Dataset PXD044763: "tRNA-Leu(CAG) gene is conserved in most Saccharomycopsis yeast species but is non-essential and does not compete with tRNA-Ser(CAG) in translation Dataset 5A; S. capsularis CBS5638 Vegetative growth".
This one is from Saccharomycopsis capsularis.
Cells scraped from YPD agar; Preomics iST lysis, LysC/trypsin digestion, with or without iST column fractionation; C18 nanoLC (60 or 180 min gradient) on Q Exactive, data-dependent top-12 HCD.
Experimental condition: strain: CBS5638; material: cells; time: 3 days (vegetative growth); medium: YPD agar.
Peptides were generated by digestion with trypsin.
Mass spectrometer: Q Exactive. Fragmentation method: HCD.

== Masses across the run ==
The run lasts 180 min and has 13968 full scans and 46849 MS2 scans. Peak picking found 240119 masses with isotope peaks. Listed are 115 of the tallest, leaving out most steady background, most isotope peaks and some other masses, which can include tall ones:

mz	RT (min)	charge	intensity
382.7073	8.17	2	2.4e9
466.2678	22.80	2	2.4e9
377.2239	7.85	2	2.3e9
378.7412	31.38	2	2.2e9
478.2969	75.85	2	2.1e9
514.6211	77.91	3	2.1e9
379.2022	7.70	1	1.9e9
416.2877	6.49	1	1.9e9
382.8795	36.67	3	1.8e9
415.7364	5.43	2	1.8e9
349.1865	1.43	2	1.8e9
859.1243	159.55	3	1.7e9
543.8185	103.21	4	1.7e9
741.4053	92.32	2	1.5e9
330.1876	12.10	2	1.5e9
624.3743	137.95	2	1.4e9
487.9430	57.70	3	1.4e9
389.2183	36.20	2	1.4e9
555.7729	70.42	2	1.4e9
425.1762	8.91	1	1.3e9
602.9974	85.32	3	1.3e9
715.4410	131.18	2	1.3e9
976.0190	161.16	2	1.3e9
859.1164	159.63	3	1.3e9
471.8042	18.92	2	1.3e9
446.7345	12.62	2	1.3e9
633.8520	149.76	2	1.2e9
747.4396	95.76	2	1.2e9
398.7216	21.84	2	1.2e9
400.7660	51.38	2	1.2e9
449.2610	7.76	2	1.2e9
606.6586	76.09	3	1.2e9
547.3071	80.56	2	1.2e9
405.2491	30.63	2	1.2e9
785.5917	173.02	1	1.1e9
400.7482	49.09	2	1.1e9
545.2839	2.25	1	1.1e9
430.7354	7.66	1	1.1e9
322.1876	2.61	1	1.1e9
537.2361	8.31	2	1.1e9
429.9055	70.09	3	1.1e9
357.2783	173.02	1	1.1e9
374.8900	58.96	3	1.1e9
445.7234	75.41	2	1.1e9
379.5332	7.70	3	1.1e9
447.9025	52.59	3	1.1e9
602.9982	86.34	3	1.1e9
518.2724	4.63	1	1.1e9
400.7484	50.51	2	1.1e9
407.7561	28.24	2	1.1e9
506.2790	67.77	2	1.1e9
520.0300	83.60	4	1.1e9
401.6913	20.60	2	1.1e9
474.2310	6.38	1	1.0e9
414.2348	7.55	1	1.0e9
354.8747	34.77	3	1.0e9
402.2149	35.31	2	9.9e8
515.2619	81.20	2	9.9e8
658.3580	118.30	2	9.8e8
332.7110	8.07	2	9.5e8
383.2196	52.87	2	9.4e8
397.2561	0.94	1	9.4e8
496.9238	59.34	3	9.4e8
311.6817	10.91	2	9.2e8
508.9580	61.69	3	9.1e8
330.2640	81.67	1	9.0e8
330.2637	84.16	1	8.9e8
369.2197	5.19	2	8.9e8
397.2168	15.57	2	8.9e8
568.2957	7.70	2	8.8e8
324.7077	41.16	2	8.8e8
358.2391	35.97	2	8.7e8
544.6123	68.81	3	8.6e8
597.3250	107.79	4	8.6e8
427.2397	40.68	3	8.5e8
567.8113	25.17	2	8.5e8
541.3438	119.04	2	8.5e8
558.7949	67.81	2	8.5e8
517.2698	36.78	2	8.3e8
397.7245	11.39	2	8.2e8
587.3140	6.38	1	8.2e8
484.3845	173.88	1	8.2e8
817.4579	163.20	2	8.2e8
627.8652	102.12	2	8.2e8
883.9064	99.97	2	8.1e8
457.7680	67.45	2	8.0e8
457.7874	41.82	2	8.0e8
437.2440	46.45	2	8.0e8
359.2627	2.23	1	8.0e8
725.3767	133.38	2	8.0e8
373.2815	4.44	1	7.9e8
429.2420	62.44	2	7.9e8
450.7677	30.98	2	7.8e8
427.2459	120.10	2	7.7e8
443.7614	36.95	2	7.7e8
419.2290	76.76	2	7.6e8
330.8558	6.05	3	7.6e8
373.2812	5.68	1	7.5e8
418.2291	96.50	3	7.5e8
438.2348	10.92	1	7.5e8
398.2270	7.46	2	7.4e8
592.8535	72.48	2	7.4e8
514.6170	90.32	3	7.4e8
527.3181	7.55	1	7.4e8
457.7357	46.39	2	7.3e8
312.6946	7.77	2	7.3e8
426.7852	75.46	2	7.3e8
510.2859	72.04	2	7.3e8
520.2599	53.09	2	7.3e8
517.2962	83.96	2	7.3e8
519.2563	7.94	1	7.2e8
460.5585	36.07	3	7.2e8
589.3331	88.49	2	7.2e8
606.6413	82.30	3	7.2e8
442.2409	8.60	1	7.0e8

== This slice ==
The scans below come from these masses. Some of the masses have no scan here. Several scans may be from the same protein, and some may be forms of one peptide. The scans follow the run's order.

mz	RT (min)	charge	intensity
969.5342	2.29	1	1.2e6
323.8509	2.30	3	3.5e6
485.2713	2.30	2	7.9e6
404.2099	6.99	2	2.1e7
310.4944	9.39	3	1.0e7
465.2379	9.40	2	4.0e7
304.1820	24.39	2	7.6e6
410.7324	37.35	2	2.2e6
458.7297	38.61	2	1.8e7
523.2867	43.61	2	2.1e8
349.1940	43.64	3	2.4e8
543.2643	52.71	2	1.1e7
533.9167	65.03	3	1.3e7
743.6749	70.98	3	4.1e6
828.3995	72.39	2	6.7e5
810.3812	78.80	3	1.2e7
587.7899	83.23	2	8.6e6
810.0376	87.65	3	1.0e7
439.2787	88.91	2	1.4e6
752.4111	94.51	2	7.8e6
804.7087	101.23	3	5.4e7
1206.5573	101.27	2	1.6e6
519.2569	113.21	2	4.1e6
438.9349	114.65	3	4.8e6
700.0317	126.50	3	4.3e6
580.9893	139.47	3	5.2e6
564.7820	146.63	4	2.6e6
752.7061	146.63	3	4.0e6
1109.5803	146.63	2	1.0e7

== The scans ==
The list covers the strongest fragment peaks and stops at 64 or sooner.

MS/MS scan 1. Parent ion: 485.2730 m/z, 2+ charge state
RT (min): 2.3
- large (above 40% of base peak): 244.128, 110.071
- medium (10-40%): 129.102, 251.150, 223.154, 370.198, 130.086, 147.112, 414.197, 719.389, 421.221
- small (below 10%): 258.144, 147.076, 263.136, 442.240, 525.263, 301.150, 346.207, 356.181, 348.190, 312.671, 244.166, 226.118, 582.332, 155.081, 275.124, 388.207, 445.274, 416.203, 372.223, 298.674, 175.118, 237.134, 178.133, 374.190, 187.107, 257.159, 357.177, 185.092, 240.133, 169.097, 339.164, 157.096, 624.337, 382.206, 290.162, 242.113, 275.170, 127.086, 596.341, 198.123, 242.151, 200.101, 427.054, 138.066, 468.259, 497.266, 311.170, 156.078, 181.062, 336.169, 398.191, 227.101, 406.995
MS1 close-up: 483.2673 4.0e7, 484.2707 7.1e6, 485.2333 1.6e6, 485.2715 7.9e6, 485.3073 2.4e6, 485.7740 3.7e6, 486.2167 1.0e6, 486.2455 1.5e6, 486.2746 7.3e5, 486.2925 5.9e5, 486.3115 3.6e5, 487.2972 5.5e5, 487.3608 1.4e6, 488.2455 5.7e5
Likeliest peptide: HLHHVAQK - 99%
Peak annotations: imm. H 110.071, y1-H2O 129.102, y1-NH3 130.086, y1 147.112, internal AQ 200.101, a2 223.154, internal HV 237.134, b2 251.150, y2-H2O 257.159, y2-NH3 258.144, b4(2+) 263.136, internal HH 275.124, y2 275.170, b5(2+) 312.671, y3 346.207, b6(2+) 348.190, b3-H2O 370.198, internal HHV 374.190, b3 388.207, y4 445.274, b4 525.263, y5 582.332, a5 596.341, b5 624.337, y6 719.389

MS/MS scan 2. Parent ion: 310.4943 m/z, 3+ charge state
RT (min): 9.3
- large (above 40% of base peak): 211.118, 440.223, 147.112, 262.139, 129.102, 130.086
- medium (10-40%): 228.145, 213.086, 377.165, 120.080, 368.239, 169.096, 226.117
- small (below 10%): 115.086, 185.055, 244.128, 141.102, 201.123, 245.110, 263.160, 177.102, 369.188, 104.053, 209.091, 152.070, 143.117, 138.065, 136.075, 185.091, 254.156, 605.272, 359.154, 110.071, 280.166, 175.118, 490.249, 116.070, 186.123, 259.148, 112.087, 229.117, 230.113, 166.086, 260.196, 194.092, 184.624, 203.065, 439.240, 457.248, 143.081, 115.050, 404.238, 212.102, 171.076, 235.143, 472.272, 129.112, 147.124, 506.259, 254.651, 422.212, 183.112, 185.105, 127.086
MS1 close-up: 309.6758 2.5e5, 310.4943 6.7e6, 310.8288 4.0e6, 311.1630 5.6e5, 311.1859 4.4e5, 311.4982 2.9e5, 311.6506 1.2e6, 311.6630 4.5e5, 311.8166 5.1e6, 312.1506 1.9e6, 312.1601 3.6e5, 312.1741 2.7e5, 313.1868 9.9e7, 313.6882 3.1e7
Likeliest peptide: ARPDIDDK - 99%
Peak annotations: imm. R-NH3 112.087, y1-H2O 129.102, imm. R 129.112, y1-NH3 130.086, y1 147.112, internal PD-CO 185.091, internal DI-CO 201.123, b2-NH3 211.118, b4-NH3(2+) 212.102, internal PD 213.086, b2 228.145, internal DI 229.117, y2-H2O 244.128, y2-NH3 245.110, y2 262.139, y3-H2O 359.154, internal RPD 369.188, y3 377.165, b4-H2O 422.212, b4 440.223, y4 490.249, y5 605.272

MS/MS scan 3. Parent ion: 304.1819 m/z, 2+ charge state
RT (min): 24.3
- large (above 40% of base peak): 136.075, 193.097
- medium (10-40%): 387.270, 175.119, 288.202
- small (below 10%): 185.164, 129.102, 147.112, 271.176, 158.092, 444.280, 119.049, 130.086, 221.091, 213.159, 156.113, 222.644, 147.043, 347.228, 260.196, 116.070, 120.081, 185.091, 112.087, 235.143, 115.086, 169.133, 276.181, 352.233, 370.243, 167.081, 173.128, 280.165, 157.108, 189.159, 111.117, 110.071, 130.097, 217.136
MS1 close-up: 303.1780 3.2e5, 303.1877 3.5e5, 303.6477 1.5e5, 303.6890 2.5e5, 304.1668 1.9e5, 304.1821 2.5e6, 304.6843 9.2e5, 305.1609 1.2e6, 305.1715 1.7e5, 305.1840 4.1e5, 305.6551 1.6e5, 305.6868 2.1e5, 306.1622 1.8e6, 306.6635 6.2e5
Likeliest peptide: unassigned

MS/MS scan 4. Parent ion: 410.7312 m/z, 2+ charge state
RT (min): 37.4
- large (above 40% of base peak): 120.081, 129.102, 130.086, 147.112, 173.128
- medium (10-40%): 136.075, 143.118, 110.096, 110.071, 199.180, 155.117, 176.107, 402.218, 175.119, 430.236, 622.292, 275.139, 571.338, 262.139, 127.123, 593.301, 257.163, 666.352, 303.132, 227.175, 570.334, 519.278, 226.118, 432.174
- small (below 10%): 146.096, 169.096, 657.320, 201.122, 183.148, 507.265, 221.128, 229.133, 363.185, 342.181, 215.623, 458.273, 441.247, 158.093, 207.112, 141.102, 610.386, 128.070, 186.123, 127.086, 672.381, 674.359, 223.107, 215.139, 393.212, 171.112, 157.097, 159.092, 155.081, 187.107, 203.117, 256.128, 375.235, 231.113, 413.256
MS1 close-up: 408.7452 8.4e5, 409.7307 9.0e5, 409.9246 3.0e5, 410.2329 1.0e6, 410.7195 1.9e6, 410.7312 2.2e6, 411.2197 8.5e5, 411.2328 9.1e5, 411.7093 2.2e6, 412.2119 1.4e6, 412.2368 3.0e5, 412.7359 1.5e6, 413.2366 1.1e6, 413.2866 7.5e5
Likeliest peptide: [Delta:H(2)C(2)]-KFGVTDK - 90%
Peak annotations: imm. F 120.081, a1 127.123, y1-H2O 129.102, y1-NH3 130.086, y1 147.112, b1 155.117, b4-NH3(2+) 221.128, y2 262.139, b3-NH3 342.181, y3 363.185, precursor-NH3(2+) 402.218, b4-NH3 441.247, b4 458.273, y5 519.278, b6-NH3 657.320, y6 666.352, b6 674.359

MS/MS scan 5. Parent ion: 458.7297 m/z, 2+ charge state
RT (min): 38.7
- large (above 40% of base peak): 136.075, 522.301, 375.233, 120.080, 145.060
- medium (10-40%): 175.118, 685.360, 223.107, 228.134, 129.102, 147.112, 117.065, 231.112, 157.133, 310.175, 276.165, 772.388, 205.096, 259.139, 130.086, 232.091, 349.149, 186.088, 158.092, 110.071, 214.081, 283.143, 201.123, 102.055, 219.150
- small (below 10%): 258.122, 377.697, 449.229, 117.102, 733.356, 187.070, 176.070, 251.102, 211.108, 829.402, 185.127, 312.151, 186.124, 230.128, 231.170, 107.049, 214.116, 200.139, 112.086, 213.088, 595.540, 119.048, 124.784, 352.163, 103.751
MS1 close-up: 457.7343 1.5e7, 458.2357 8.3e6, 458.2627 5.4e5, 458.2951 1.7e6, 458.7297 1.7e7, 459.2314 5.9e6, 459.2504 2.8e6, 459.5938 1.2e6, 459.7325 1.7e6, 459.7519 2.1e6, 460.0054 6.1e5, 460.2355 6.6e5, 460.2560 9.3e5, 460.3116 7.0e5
Likeliest peptide: GSSYFVTR - 99%
Peak annotations: imm. R-NH3 112.086, a2 117.065, imm. F 120.080, imm. Y 136.075, b2 145.060, y1-NH3 158.092, y1 175.118, internal VT 201.123, b3-H2O 214.081, internal SY-CO 223.107, b3 232.091, internal SY 251.102, y2-NH3 259.139, y2 276.165, y3 375.233, y6-H2O(2+) 377.697, y4 522.301, y5 685.360, y6 772.388

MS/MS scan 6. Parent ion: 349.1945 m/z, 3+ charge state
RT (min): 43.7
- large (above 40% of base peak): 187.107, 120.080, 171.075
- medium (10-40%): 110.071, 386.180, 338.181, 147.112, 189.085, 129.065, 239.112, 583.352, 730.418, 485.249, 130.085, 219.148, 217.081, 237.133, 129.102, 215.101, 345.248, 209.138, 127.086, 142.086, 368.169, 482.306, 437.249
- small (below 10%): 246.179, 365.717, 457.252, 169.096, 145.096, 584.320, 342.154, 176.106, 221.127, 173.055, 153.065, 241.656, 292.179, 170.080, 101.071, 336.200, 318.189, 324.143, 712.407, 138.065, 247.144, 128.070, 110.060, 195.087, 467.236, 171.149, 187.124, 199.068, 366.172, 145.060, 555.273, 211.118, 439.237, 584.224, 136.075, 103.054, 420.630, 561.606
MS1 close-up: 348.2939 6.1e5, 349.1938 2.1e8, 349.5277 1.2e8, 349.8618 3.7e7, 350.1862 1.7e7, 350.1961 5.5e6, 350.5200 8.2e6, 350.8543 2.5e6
Likeliest peptide: TDVFTHVVK - 99%
Peak annotations: imm. H 110.071, imm. F 120.080, y1-H2O 129.102, y1-NH3 130.085, y1 147.112, a2 189.085, b2-H2O 199.068, b2 217.081, y4(2+) 241.656, y2 246.179, y5(2+) 292.179, internal HVV 336.200, internal THV 338.181, y3 345.248, y6(2+) 365.717, internal FTH-H2O 368.169, internal FTH 386.180, internal THVV 437.249, y4 482.306, internal VFTH 485.249, y5 583.352, y6-H2O 712.407, y6 730.418

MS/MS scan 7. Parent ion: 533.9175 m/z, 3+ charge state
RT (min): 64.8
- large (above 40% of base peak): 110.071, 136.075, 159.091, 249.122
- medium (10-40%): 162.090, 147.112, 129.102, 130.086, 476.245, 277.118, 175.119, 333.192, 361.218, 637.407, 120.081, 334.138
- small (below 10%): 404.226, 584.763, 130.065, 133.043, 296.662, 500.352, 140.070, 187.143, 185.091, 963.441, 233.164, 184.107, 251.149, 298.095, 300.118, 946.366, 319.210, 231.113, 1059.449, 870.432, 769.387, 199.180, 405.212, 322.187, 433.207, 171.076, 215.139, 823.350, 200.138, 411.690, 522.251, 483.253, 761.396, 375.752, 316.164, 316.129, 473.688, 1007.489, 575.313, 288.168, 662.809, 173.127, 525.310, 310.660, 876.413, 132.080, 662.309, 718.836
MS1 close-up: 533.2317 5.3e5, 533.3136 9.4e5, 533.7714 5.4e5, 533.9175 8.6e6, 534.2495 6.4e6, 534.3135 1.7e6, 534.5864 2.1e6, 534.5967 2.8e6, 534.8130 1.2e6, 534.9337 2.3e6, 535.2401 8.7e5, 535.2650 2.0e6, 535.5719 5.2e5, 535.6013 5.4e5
Likeliest peptide: [Delta:H(2)C(2)]-YSGVC[Carbamidomethyl]HTDLHAWK - 50%
Peak annotations: imm. H 110.071, y1-H2O 129.102, y1-NH3 130.086, imm. C(cam) 133.043, imm. Y 136.075, y1 147.112, imm. W 159.091, a1 162.090, a2 249.122, internal LH 251.149, b2 277.118, internal C[Carbamidomethyl]H 298.095, b3-H2O 316.129, y2-NH3 316.164, internal LHA 322.187, y2 333.192, b3 334.138, y3 404.226, a4 405.212, b4 433.207, b8(2+) 473.688, y11(2+) 662.309, y11(2+) iso1 662.809, y6 769.387, y7 870.432, b8 946.366, y8 1007.489, b9 1059.449

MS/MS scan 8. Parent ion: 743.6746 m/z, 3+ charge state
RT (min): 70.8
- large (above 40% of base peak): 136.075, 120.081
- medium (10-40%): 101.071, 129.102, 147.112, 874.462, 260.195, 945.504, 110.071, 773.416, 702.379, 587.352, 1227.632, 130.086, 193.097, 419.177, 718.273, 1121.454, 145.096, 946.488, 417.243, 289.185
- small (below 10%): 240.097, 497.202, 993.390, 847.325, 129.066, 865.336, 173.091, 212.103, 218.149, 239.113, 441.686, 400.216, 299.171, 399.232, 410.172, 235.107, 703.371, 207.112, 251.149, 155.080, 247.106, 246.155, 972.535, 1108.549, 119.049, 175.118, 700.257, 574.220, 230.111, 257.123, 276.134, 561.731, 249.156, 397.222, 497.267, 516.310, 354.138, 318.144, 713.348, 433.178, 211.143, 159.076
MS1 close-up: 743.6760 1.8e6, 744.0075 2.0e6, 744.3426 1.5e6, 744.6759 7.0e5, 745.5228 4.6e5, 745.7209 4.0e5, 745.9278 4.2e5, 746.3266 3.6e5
Likeliest peptide: GYTHDGSFQQYATADAVQAAK - 99%
Peak annotations: imm. Q 101.071, imm. H 110.071, imm. F 120.081, y1-H2O 129.102, y1-NH3 130.086, imm. Y 136.075, y3(2+) 145.096, y1 147.112, internal AT-H2O 155.080, internal AT 173.091, a2 193.097, internal SF-CO 207.112, y2 218.149, internal SF 235.107, internal TH 239.113, internal QQ 257.123, internal FQ 276.134, y3 289.185, internal AVQ 299.171, internal THD 354.138, y4-H2O 399.232, y4-NH3 400.216, y4 417.243, b8(2+) 433.178, b9(2+) 497.202, y5 516.310, b5 574.220, y6 587.352, b7-H2O 700.257, y7 702.379, b7 718.273, y8 773.416, b8-H2O 847.325, b8 865.336, y9 874.462, y10 945.504, b9 993.390, y11 1108.549, b10 1121.454

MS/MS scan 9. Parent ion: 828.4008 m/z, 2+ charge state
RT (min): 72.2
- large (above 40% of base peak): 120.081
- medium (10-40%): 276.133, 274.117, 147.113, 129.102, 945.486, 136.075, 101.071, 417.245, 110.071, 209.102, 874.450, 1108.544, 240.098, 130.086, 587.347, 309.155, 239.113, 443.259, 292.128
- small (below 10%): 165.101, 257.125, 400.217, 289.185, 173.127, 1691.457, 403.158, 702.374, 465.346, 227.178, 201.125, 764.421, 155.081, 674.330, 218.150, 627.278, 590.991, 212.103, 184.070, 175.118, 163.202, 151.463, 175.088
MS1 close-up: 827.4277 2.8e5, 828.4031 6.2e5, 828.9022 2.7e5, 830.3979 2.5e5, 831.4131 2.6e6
Against scan 8, this peptide measures about 573.21 Da lighter. Recurring here: scan 8's y2, y3, y4, y6, y7, y9, y10 and y11. Moved by the same mass: that scan's b8 to 292.128 (b3 here).
Likeliest peptide: GSFQQYATADAVQAAK - 99%
Peak annotations: imm. Q 101.071, imm. F 120.081, y1-H2O 129.102, y1-NH3 130.086, imm. Y 136.075, y1 147.113, y2-NH3 201.125, y2 218.150, internal QQ 257.125, b3-H2O 274.117, internal FQ 276.133, y3 289.185, b3 292.128, y4-NH3 400.217, b4-NH3 403.158, y4 417.245, y6 587.347, y13-NH3(2+) 674.330, y7 702.374, y9 874.450, y10 945.486, y11 1108.544

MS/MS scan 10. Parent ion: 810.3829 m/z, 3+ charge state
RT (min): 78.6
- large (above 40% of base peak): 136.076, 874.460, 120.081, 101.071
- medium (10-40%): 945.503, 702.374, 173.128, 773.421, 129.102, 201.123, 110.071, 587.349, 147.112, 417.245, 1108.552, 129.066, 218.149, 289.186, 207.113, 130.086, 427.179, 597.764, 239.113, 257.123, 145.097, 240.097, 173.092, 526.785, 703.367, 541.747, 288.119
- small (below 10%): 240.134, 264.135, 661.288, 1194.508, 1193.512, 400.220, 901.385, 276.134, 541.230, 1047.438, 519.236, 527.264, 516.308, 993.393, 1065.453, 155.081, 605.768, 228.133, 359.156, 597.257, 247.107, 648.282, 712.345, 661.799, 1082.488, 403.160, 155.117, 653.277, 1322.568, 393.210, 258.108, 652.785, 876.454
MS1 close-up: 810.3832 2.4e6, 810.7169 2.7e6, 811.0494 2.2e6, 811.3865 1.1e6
Against scan 8, the neutral mass is about 200.12 Da heavier. Recurring here: that scan's y4, y5, y6, y7, y8, y9, y10 and y11. Moved by the same mass, divided by the ion's charge: that scan's b8 to 1065.453 (b10 here), b9 to 1193.512 (b11 here), b9(2+) to 597.257 (b11(2+) here).
Likeliest peptide: LSGYTHDGSFQQYATADAVQAAK - 99%
Peak annotations: imm. Q 101.071, imm. H 110.071, imm. F 120.081, y1-H2O 129.102, y1-NH3 130.086, imm. Y 136.076, y3(2+) 145.097, y1 147.112, internal AT-H2O 155.081, internal AT 173.092, a2 173.128, b2 201.123, y2 218.149, internal VQ 228.133, internal TH 239.113, b3-H2O 240.134, internal QQ 257.123, internal ADA 258.108, internal FQ 276.134, internal TAD 288.119, y3 289.186, internal ATAD 359.156, y4-NH3 400.220, y4 417.245, y5 516.308, y6 587.349, b11(2+) 597.257, b12-NH3(2+) 652.785, b12(2+) 661.288, y7 702.374, y8 773.421, y9 874.460, y10 945.503, b10-H2O 1047.438, b10 1065.453, y11 1108.552, b11 1193.512, b11 iso1 1194.508

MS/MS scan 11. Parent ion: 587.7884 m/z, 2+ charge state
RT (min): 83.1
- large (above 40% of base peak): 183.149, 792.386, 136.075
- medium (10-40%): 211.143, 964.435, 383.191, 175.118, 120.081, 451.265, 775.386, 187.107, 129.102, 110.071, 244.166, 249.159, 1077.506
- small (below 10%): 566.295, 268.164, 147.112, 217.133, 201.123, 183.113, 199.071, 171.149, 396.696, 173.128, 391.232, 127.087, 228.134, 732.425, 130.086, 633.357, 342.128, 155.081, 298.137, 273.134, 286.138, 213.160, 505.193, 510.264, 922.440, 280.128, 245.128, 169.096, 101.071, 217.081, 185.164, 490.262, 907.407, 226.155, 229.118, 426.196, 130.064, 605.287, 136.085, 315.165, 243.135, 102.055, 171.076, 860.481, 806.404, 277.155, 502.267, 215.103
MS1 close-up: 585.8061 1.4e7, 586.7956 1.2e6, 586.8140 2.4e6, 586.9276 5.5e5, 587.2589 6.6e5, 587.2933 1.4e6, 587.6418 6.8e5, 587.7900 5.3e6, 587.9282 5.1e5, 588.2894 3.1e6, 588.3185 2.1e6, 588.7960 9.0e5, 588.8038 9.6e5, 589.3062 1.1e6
Likeliest peptide: PLGDPEDYIR - 99%
Peak annotations: imm. E 102.055, imm. Y 136.075, y1 175.118, a2 183.149, b2 211.143, internal YI-CO 249.159, b3 268.164, internal YI 277.155, internal LGD 286.138, internal DPE 342.128, b4 383.191, y6(2+) 396.696, y3 451.265, internal PEDY 505.193, y4 566.295, y6 792.386, y7 907.407, y8 964.435

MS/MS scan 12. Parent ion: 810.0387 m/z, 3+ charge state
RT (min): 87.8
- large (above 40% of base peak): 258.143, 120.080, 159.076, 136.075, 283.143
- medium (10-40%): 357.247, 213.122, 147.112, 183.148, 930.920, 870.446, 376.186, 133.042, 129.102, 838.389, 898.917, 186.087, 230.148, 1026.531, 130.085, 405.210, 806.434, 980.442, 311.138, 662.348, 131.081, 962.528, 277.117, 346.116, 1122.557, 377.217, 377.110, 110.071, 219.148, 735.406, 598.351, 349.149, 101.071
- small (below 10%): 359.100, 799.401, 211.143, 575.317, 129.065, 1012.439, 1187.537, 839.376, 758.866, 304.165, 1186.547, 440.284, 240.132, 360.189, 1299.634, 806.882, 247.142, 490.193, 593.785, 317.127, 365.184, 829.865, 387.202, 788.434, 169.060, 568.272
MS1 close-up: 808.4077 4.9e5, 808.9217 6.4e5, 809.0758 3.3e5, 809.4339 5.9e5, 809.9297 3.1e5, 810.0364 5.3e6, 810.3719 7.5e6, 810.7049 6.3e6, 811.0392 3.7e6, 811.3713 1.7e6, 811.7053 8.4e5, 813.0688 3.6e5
Likeliest peptide: TGVFYGQC[Carbamidomethyl]SELC[Carbamidomethyl]GVAHSAM[Oxidation]PIK - 99%
Peak annotations: imm. Q 101.071, imm. H 110.071, imm. F 120.080, y1-H2O 129.102, y1-NH3 130.085, a2 131.081, imm. C(cam) 133.042, imm. Y 136.075, y1 147.112, b2 159.076, internal PI-CO 183.148, internal GQ 186.087, internal PI 211.143, internal VF-CO 219.148, a3 230.148, b3-H2O 240.132, internal VF 247.142, b3 258.143, internal FY-CO 283.143, internal GVF 304.165, internal FY 311.138, internal C[Carbamidomethyl]GV 317.127, internal GQC[Carbamidomethyl] 346.116, internal YGQ 349.149, y3 357.247, internal C[Carbamidomethyl]SE-H2O 359.100, internal C[Carbamidomethyl]SE 377.110, a4 377.217, b4-H2O 387.202, b4 405.210, y4-CH4SO 440.284, internal C[Carbamidomethyl]SEL 490.193, b5 568.272, y5 575.317, y11(2+) 593.785, y6-CH4SO 598.351, y6 662.348, y7-CH4SO 735.406, y7 799.401, y15-NH3(2+) 829.865, y15(2+) 838.389, y8 870.446, y17-CH4SO(2+) 898.917, y17(2+) 930.920, y18(2+) 1012.439, y10 1026.531, y11-CH4SO 1122.557, y11 1186.547, y12 1299.634

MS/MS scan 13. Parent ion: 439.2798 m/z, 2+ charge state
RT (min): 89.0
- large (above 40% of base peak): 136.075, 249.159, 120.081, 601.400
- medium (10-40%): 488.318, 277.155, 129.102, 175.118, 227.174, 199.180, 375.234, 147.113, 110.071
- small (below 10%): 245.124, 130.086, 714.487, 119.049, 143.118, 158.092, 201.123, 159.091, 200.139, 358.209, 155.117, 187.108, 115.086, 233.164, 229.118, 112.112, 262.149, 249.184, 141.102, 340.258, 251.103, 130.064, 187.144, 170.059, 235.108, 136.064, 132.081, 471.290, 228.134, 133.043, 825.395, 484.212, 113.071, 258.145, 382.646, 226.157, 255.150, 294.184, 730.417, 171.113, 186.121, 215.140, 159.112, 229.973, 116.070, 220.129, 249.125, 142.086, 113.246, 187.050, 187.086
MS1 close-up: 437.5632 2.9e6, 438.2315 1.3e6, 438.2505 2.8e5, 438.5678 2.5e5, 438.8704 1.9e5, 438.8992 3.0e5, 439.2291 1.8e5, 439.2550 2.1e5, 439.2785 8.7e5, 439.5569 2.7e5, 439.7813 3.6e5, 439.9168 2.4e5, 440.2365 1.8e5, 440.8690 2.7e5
Likeliest peptide: YILLLSR - 99%
Peak annotations: imm. Y 136.075, y1-NH3 158.092, y1 175.118, internal IL-CO 199.180, internal LS 201.123, internal IL 227.174, y2-NH3 245.124, a2 249.159, y2 262.149, b2 277.155, internal ILL 340.258, y3-NH3 358.209, y3 375.234, y4-NH3 471.290, y4 488.318, y5 601.400, y6 714.487

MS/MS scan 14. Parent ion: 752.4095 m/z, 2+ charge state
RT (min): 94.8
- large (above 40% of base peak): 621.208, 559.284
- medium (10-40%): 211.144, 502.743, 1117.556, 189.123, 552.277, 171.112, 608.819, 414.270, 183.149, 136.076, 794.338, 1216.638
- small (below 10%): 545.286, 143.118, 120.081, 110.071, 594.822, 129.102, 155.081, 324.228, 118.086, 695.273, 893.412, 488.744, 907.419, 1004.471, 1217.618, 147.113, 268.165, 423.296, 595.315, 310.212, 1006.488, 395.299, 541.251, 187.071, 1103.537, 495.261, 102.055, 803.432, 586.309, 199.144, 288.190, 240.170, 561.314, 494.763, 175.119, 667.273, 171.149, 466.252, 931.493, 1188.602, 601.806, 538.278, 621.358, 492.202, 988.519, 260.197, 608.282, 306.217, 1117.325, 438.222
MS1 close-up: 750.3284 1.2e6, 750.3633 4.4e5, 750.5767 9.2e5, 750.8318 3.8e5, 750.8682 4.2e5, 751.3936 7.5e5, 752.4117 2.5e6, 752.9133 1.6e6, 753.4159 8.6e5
Likeliest peptide: LPLVGGHEGAGEVVAV - 99%
Peak annotations: imm. E 102.055, imm. H 110.071, y1 118.086, y2-H2O 171.112, a2 183.149, y2 189.123, b2 211.144, y3 288.190, b3-H2O 306.217, internal PLV 310.212, b3 324.228, a4 395.299, b4 423.296, b10(2+) 466.252, b11(2+) 494.763, b12(2+) 559.284, internal PLVGGH 561.314, b13(2+) 608.819, b8 803.432, b10 931.493, b11 988.519, y11-H2O 1006.488, b12 1117.556, b13 1216.638

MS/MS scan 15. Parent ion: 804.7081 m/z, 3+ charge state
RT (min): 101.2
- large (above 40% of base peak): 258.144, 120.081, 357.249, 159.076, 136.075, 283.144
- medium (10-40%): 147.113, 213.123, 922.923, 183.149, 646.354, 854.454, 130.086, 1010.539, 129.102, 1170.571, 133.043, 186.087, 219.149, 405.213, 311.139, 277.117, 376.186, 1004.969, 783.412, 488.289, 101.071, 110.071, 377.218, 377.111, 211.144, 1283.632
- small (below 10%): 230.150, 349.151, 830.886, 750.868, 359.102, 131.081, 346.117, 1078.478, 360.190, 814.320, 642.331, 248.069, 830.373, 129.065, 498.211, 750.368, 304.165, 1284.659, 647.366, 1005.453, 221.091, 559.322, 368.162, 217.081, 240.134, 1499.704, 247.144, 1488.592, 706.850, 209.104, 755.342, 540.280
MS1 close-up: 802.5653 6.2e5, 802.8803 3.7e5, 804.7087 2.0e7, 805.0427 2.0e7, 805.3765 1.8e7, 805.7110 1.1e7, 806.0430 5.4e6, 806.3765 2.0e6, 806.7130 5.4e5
Compared with scan 12, this peptide measures about 15.99 Da lighter. Shared peaks include that scan's b2, b3, b4, y1 and y3. Moved by the same mass: scan 12's y5 to 559.322, y6 to 646.354, y7 to 783.412, y8 to 854.454, y10 to 1010.539.
Likeliest peptide: TGVFYGQC[Carbamidomethyl]SELC[Carbamidomethyl]GVAHSAMPIK - 99%
Peak annotations: imm. Q 101.071, imm. H 110.071, imm. F 120.081, y1-H2O 129.102, y1-NH3 130.086, a2 131.081, imm. C(cam) 133.043, imm. Y 136.075, y1 147.113, b2 159.076, internal PI-CO 183.149, internal GQ 186.087, internal AH 209.104, internal PI 211.144, internal SE 217.081, internal VF-CO 219.149, internal YG 221.091, a3 230.150, b3-H2O 240.134, internal VF 247.144, internal C[Carbamidomethyl]S 248.069, b3 258.144, internal FY-CO 283.144, internal GVF 304.165, internal FY 311.139, internal GQC[Carbamidomethyl] 346.117, internal YGQ 349.151, y3 357.249, internal C[Carbamidomethyl]SE-H2O 359.102, internal FYG 368.162, internal C[Carbamidomethyl]SE 377.111, a4 377.218, b4 405.213, y4 488.289, y5 559.322, y12(2+) 642.331, y6 646.354, y13(2+) 706.850, y14(2+) 750.368, y14(2+) iso1 750.868, y7 783.412, y15(2+) 830.373, y8 854.454, y17(2+) 922.923, y10 1010.539, y11 1170.571

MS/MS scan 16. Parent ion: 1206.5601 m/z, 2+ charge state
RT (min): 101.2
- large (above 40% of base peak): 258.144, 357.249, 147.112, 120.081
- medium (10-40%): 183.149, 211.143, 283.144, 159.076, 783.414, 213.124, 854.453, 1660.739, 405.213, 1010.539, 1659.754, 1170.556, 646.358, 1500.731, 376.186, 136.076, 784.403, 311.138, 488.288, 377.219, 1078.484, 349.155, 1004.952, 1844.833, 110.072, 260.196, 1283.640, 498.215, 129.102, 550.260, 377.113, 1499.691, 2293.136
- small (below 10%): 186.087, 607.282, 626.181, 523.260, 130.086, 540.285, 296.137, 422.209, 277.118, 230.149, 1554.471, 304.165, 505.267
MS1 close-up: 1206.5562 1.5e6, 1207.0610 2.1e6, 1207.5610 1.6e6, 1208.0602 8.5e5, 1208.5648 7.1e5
Same neutral mass as scan 15, at another charge and at about the same time. Recurring here: scan 15's y1, y3, y4, y6, y7, y8, y10 and y11.
Likeliest peptide: TGVFYGQC[Carbamidomethyl]SELC[Carbamidomethyl]GVAHSAMPIK - 99%
Peak annotations: imm. H 110.072, imm. F 120.081, y1-H2O 129.102, y1-NH3 130.086, imm. Y 136.076, y1 147.112, b2 159.076, internal PI-CO 183.149, internal GQ 186.087, internal PI 211.143, a3 230.149, b3 258.144, y2 260.196, internal FY-CO 283.144, internal AHS 296.137, internal GVF 304.165, internal FY 311.138, y3 357.249, internal C[Carbamidomethyl]SE 377.113, a4 377.219, b4 405.213, y4 488.288, b5-H2O 550.260, b6-H2O 607.282, y6 646.358, y7 783.414, y8 854.453, y10 1010.539, y11 1170.556, y12 1283.640, y15 1659.754, y17 1844.833

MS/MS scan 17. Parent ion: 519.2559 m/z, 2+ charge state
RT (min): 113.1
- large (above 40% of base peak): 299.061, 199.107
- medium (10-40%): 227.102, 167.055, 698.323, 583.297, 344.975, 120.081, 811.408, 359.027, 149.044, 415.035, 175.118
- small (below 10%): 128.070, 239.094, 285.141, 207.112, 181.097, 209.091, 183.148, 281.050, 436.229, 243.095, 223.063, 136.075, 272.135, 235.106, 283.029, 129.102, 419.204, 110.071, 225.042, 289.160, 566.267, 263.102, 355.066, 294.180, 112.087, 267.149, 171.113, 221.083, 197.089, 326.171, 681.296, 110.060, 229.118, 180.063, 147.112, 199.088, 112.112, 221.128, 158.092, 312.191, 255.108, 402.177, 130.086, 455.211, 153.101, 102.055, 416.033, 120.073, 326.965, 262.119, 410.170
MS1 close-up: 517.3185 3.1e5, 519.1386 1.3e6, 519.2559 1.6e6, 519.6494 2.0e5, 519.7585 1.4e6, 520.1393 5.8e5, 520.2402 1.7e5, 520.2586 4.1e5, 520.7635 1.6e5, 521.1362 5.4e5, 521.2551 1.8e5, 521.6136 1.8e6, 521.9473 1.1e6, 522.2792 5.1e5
Likeliest peptide: [Delta:H(2)C(2)]-EAIDFFNR - 85%
Peak annotations: imm. E 102.055, imm. R-NH3 112.087, imm. F 120.081, a1 128.070, y1-NH3 158.092, y1 175.118, a2 199.107, b2-H2O 209.091, b2 227.102, internal ID 229.118, internal DF-CO 235.106, internal FN 262.119, internal DF 263.102, y2-NH3 272.135, y2 289.160, a3 312.191, internal DFF 410.170, y3-NH3 419.204, y3 436.229, b4 455.211, y4-NH3 566.267, y4 583.297, y5-NH3 681.296, y5 698.323, y6 811.408

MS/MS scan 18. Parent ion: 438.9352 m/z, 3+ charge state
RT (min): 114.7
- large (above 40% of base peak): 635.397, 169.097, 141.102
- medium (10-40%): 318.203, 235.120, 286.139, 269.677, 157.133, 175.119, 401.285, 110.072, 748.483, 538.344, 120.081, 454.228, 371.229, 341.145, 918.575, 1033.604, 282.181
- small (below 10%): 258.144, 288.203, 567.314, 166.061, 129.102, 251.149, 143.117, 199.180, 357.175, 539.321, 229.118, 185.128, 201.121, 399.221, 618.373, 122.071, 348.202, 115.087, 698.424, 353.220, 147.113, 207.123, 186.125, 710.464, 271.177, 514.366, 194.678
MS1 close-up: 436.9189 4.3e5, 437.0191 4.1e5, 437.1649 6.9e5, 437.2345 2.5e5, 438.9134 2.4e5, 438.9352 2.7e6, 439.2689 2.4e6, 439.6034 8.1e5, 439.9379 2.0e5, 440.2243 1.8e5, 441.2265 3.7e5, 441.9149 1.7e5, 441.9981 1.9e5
Likeliest peptide: unknown

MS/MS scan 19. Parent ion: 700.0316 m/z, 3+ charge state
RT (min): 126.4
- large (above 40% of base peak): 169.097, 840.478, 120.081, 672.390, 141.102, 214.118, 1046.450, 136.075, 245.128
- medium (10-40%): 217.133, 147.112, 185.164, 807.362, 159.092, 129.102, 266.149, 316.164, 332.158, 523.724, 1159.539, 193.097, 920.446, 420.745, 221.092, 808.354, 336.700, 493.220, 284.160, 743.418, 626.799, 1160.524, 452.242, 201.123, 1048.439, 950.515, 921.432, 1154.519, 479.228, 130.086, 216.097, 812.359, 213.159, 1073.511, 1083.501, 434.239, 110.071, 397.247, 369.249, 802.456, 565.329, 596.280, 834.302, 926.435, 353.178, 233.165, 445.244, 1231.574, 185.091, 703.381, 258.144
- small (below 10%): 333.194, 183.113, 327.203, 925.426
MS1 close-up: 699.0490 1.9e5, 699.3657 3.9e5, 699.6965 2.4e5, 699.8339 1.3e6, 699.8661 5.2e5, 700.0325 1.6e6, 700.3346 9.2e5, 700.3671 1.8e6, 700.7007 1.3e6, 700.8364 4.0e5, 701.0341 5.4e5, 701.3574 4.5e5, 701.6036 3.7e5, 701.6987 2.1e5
Likeliest peptide: APPVSMPASNSLWSPLDTVK picked at isotope +1 - 75%
Peak annotations: y1-H2O 129.102, y1-NH3 130.086, a2 141.102, y1 147.112, imm. W 159.092, b2 169.097, b3 266.149, internal PVS 284.160, y6(2+) 336.700, b5-H2O 434.239, y6 672.390

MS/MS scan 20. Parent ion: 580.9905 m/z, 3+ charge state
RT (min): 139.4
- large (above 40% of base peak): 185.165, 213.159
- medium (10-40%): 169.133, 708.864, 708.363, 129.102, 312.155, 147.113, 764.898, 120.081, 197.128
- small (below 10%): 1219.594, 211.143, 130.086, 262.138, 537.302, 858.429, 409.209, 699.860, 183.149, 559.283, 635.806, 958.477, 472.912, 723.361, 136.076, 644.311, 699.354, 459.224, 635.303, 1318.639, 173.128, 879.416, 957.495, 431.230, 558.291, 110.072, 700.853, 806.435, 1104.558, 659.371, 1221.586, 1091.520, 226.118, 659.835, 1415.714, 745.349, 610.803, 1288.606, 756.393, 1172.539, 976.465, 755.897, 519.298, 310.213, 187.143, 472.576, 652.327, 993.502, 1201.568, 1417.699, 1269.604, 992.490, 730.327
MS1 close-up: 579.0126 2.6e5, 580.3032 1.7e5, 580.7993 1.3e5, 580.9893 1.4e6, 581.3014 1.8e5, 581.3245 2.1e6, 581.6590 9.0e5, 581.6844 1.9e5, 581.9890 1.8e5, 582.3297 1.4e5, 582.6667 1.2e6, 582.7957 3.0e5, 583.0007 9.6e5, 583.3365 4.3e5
Likeliest peptide: IVLPVDFVIADKFDK plus a sodium ion in place of a proton (+21.982 Da), site not determined - 90%
Peak annotations: imm. F 120.081, y1-H2O 129.102, y1-NH3 130.086, y1 147.113, internal PV-CO 169.133, internal LP-CO 183.149, a2 185.165, internal PV 197.128, internal LP 211.143, b2 213.159, y2 262.138, internal VLP 310.213, internal PVD 312.155, y3 409.209, internal PVDF 459.224, y12(3+) 472.576, y4-H2O 519.298, y4 537.302, internal PVDFV 558.291, y11(2+) 659.835, y12-H2O(2+) 699.354, y12-H2O(2+) iso1 699.860, y12(2+) 708.363, y12(2+) iso1 708.864, y6 745.349, y13-H2O(2+) 755.897, y13-NH3(2+) 756.393, y13(2+) 764.898, y7 858.429, y8 957.495, y9 1104.558, y10-H2O 1201.568, y10 1219.594, y12 1415.714

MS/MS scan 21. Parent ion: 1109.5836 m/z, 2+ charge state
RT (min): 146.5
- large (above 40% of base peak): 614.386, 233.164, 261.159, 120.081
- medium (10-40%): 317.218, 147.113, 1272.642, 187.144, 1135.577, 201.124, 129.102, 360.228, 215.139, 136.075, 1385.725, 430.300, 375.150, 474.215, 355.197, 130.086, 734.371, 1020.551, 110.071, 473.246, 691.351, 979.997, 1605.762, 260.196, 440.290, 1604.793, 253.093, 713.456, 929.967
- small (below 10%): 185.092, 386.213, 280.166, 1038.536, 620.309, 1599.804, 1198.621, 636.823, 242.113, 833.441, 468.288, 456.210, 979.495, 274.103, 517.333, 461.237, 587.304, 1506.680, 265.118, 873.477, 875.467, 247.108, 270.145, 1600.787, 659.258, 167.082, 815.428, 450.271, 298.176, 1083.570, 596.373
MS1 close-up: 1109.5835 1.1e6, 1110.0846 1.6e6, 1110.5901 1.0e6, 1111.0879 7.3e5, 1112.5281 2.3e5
Likeliest peptide: FIVTSADVIHDFC[Carbamidomethyl]VPSLGLK - 99%
Peak annotations: imm. H 110.071, imm. F 120.081, y1-H2O 129.102, y1-NH3 130.086, y1 147.113, internal PS-H2O 167.082, internal PS 185.092, internal VT 201.124, a2 233.164, internal HD 253.093, y2 260.196, b2 261.159, internal SAD 274.103, internal PSL-H2O 280.166, internal PSL 298.176, y3 317.218, internal PSLG 355.197, b3 360.228, internal TSAD 375.150, y4 430.300, y5 517.333, y6-H2O 596.373, y6 614.386, y11(2+) 636.823, y7 713.456, b7 734.371, b8-H2O 815.428, b8 833.441, y8 873.477, y17(2+) 929.967, y18(2+) 979.495, b18(2+) 979.997, y9 1020.551, b10 1083.570, y10 1135.577, b11 1198.621, y11 1272.642, y12 1385.725, y14 1599.804, b14 1604.793

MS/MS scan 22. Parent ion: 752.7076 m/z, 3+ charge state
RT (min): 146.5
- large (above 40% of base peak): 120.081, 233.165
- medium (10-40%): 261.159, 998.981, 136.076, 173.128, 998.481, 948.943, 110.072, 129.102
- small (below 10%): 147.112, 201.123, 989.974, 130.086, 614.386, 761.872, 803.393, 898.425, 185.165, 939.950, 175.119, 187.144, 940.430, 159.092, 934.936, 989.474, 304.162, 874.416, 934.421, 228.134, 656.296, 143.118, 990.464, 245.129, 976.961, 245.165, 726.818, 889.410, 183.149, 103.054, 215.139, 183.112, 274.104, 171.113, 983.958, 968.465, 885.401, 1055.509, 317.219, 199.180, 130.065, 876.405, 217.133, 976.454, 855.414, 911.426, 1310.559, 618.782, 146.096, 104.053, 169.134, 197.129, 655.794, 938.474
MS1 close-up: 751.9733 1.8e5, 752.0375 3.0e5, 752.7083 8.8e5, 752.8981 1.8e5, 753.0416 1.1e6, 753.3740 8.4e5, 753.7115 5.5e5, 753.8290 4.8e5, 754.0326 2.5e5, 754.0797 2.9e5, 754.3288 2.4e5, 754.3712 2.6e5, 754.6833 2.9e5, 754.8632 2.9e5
Against scan 21, this peptide measures about 37.95 Da heavier. The peaks in common include that scan's b2, y1, y3 and y6. Moved by the same mass, divided by the ion's charge: scan 21's b18(2+) to 998.981, y11(2+) to 655.794, y17(2+) to 948.943, y18(2+) to 998.481.
Likeliest peptide: FIVTSADVIHDFC[Carbamidomethyl]VPSLGLK and a potassium ion in place of a proton (+37.956 Da), position not fixed by the fragments - 90%
Peak annotations: imm. H 110.072, imm. F 120.081, y1-H2O 129.102, y1-NH3 130.086, internal LG-CO 143.118, y1 147.112, internal VP-CO 169.134, internal LG 171.113, internal VT-CO 173.128, internal VT-H2O 183.112, internal VP 197.129, internal VT 201.123, a2 233.165, b2 261.159, internal SAD 274.104, y3 317.219, y6 614.386, b11(2+) 618.782, y11(2+) 655.794, y13(2+) 761.872, y16-H2O(2+) 889.410, y16(2+) 898.425, y17-H2O(2+) 939.950, y17-NH3(2+) 940.430, y17(2+) 948.943, y18-H2O(2+) 989.474, b18-H2O(2+) 989.974, y18(2+) 998.481, b18(2+) 998.981, b19(2+) 1055.509

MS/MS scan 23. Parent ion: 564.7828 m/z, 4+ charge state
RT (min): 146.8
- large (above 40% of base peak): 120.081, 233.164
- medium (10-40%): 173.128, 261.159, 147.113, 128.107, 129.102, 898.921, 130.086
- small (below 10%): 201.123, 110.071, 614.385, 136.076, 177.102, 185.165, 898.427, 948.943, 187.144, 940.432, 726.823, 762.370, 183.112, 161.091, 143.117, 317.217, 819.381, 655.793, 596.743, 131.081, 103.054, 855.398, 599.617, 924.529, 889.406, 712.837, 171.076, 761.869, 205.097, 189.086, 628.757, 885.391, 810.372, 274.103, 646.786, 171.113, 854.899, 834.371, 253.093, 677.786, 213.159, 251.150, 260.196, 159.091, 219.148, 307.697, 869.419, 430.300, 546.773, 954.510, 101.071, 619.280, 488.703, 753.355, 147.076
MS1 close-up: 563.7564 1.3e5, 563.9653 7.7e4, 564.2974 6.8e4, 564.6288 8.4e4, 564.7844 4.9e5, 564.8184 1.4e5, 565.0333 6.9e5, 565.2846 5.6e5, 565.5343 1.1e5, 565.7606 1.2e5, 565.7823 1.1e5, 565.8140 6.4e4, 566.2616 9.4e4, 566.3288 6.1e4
Same neutral mass as scan 22, at another charge and at about the same time. Recurring here: that scan's b2, y1, y3, y6, y11(2+), y13(2+), y16(2+) and y17(2+).
Likeliest peptide: FIVTSADVIHDFC[Carbamidomethyl]VPSLGLK + a potassium ion in place of a proton (+37.956 Da) (site open) - 90%
Peak annotations: imm. H 110.071, imm. F 120.081, y1-H2O 129.102, y1-NH3 130.086, internal LG-CO 143.117, y1 147.113, internal TS-CO 161.091, internal TS-H2O 171.076, internal LG 171.113, internal VT-CO 173.128, internal VT-H2O 183.112, internal IV-CO 185.165, internal TS 189.086, internal VT 201.123, internal IV 213.159, a2 233.164, internal IH 251.150, y2 260.196, b2 261.159, internal SAD 274.103, y6(2+) 307.697, y3 317.217, y4 430.300, y6 614.385, y11-H2O(2+) 646.786, y11(2+) 655.793, y13-NH3(2+) 753.355, y13(2+) 761.869, y13(2+) iso1 762.370, y14-H2O(2+) 810.372, y14(2+) 819.381, y15(2+) 854.899, y15(2+) iso1 855.398, y16-H2O(2+) 889.406, y16(2+) 898.427, y16(2+) iso1 898.921, y17-NH3(2+) 940.432, y17(2+) 948.943

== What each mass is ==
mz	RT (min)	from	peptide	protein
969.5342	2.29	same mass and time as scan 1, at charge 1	HLHHVAQK	Phosphoacetylglucosamine mutase (A0AAV5QIB9)
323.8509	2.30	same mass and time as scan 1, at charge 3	HLHHVAQK	Phosphoacetylglucosamine mutase (A0AAV5QIB9)
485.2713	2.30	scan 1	HLHHVAQK	Phosphoacetylglucosamine mutase (A0AAV5QIB9)
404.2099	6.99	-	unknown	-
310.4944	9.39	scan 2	ARPDIDDK	ATP synthase subunit d, mitochondrial (A0AAV5QJF3)
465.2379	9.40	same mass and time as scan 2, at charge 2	ARPDIDDK	ATP synthase subunit d, mitochondrial (A0AAV5QJF3)
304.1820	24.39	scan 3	unknown	-
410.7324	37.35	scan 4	[Delta:H(2)C(2)]-KFGVTDK	Phosphoglycerate kinase (A0AAV5QN90)
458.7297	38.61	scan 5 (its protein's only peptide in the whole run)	GSSYFVTR	aspartyl aminopeptidase (A0AAV5QM44) (rests on one peptide)
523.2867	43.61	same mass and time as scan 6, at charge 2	TDVFTHVVK	alcohol dehydrogenase (A0AAV5QNU6)
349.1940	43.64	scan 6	TDVFTHVVK	alcohol dehydrogenase (A0AAV5QNU6)
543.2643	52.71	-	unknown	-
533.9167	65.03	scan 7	[Delta:H(2)C(2)]-YSGVC[Carbamidomethyl]HTDLHAWK (only a guess)	alcohol dehydrogenase (A0AAV5QNU6), if the peptide is right
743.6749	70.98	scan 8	GYTHDGSFQQYATADAVQAAK	alcohol dehydrogenase (A0AAV5QNU6)
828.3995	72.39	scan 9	GSFQQYATADAVQAAK	alcohol dehydrogenase (A0AAV5QNU6)
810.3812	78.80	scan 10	LSGYTHDGSFQQYATADAVQAAK	alcohol dehydrogenase (A0AAV5QNU6)
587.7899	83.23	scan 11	PLGDPEDYIR	Mlc1 protein (A0AAV5QG77)
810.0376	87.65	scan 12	TGVFYGQC[Carbamidomethyl]SELC[Carbamidomethyl]GVAHSAM[Oxidation]PIK	Cytochrome c oxidase polypeptide II (A0AAV5QWC0)
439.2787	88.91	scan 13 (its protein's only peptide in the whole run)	YILLLSR	AP complex subunit sigma (A0AAV5QRZ0) (rests on one peptide)
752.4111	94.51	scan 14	LPLVGGHEGAGEVVAV	alcohol dehydrogenase (A0AAV5QNU6)
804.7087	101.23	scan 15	TGVFYGQC[Carbamidomethyl]SELC[Carbamidomethyl]GVAHSAMPIK	Cytochrome c oxidase polypeptide II (A0AAV5QWC0)
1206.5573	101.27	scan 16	TGVFYGQC[Carbamidomethyl]SELC[Carbamidomethyl]GVAHSAMPIK	Cytochrome c oxidase polypeptide II (A0AAV5QWC0)
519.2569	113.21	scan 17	[Delta:H(2)C(2)]-EAIDFFNR	alcohol dehydrogenase (A0AAV5QNU6)
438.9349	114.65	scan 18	unknown	-
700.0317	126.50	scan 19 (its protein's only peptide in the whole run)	APPVSMPASNSLWSPLDTVK picked at isotope +1 (uncertain)	TBP-associated factor 6 (A0AAV5QMJ1), if the peptide is right (rests on one peptide)
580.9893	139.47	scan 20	IVLPVDFVIADKFDK, carrying a sodium ion in place of a proton (+21.982 Da) at an undetermined site	Phosphoglycerate kinase (A0AAV5QN90)
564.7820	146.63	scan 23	FIVTSADVIHDFC[Carbamidomethyl]VPSLGLK with a potassium ion in place of a proton (+37.956 Da) (unlocalised)	Cytochrome c oxidase polypeptide II (A0AAV5QWC0)
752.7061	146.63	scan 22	FIVTSADVIHDFC[Carbamidomethyl]VPSLGLK + a potassium ion in place of a proton (+37.956 Da) (site open)	Cytochrome c oxidase polypeptide II (A0AAV5QWC0)
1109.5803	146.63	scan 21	FIVTSADVIHDFC[Carbamidomethyl]VPSLGLK	Cytochrome c oxidase polypeptide II (A0AAV5QWC0)

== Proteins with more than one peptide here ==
- Scans 4 and 20: 2 peptides of Phosphoglycerate kinase (DASC09_031200, A0AAV5QN90, Saccharomycopsis crataegensis). These scans cover residues 278-292 and 380-386 of its 416 residues.
- Scans 6, 8, 9, 10, 14 and 17: 6 peptides of alcohol dehydrogenase (DASC09_031580, A0AAV5QNU6, Saccharomycopsis crataegensis). These scans cover residues 86-101, 142-164, 305-313 and 330-337 of its 374 residues. Scan 7 may belong here too.
- Scans 12, 15, 16, 21, 22 and 23: 2 peptides of Cytochrome c oxidase polypeptide II (DASC09_054680, A0AAV5QWC0, Saccharomycopsis crataegensis). These scans cover residues 18-37 and 55-76 of its 88 residues.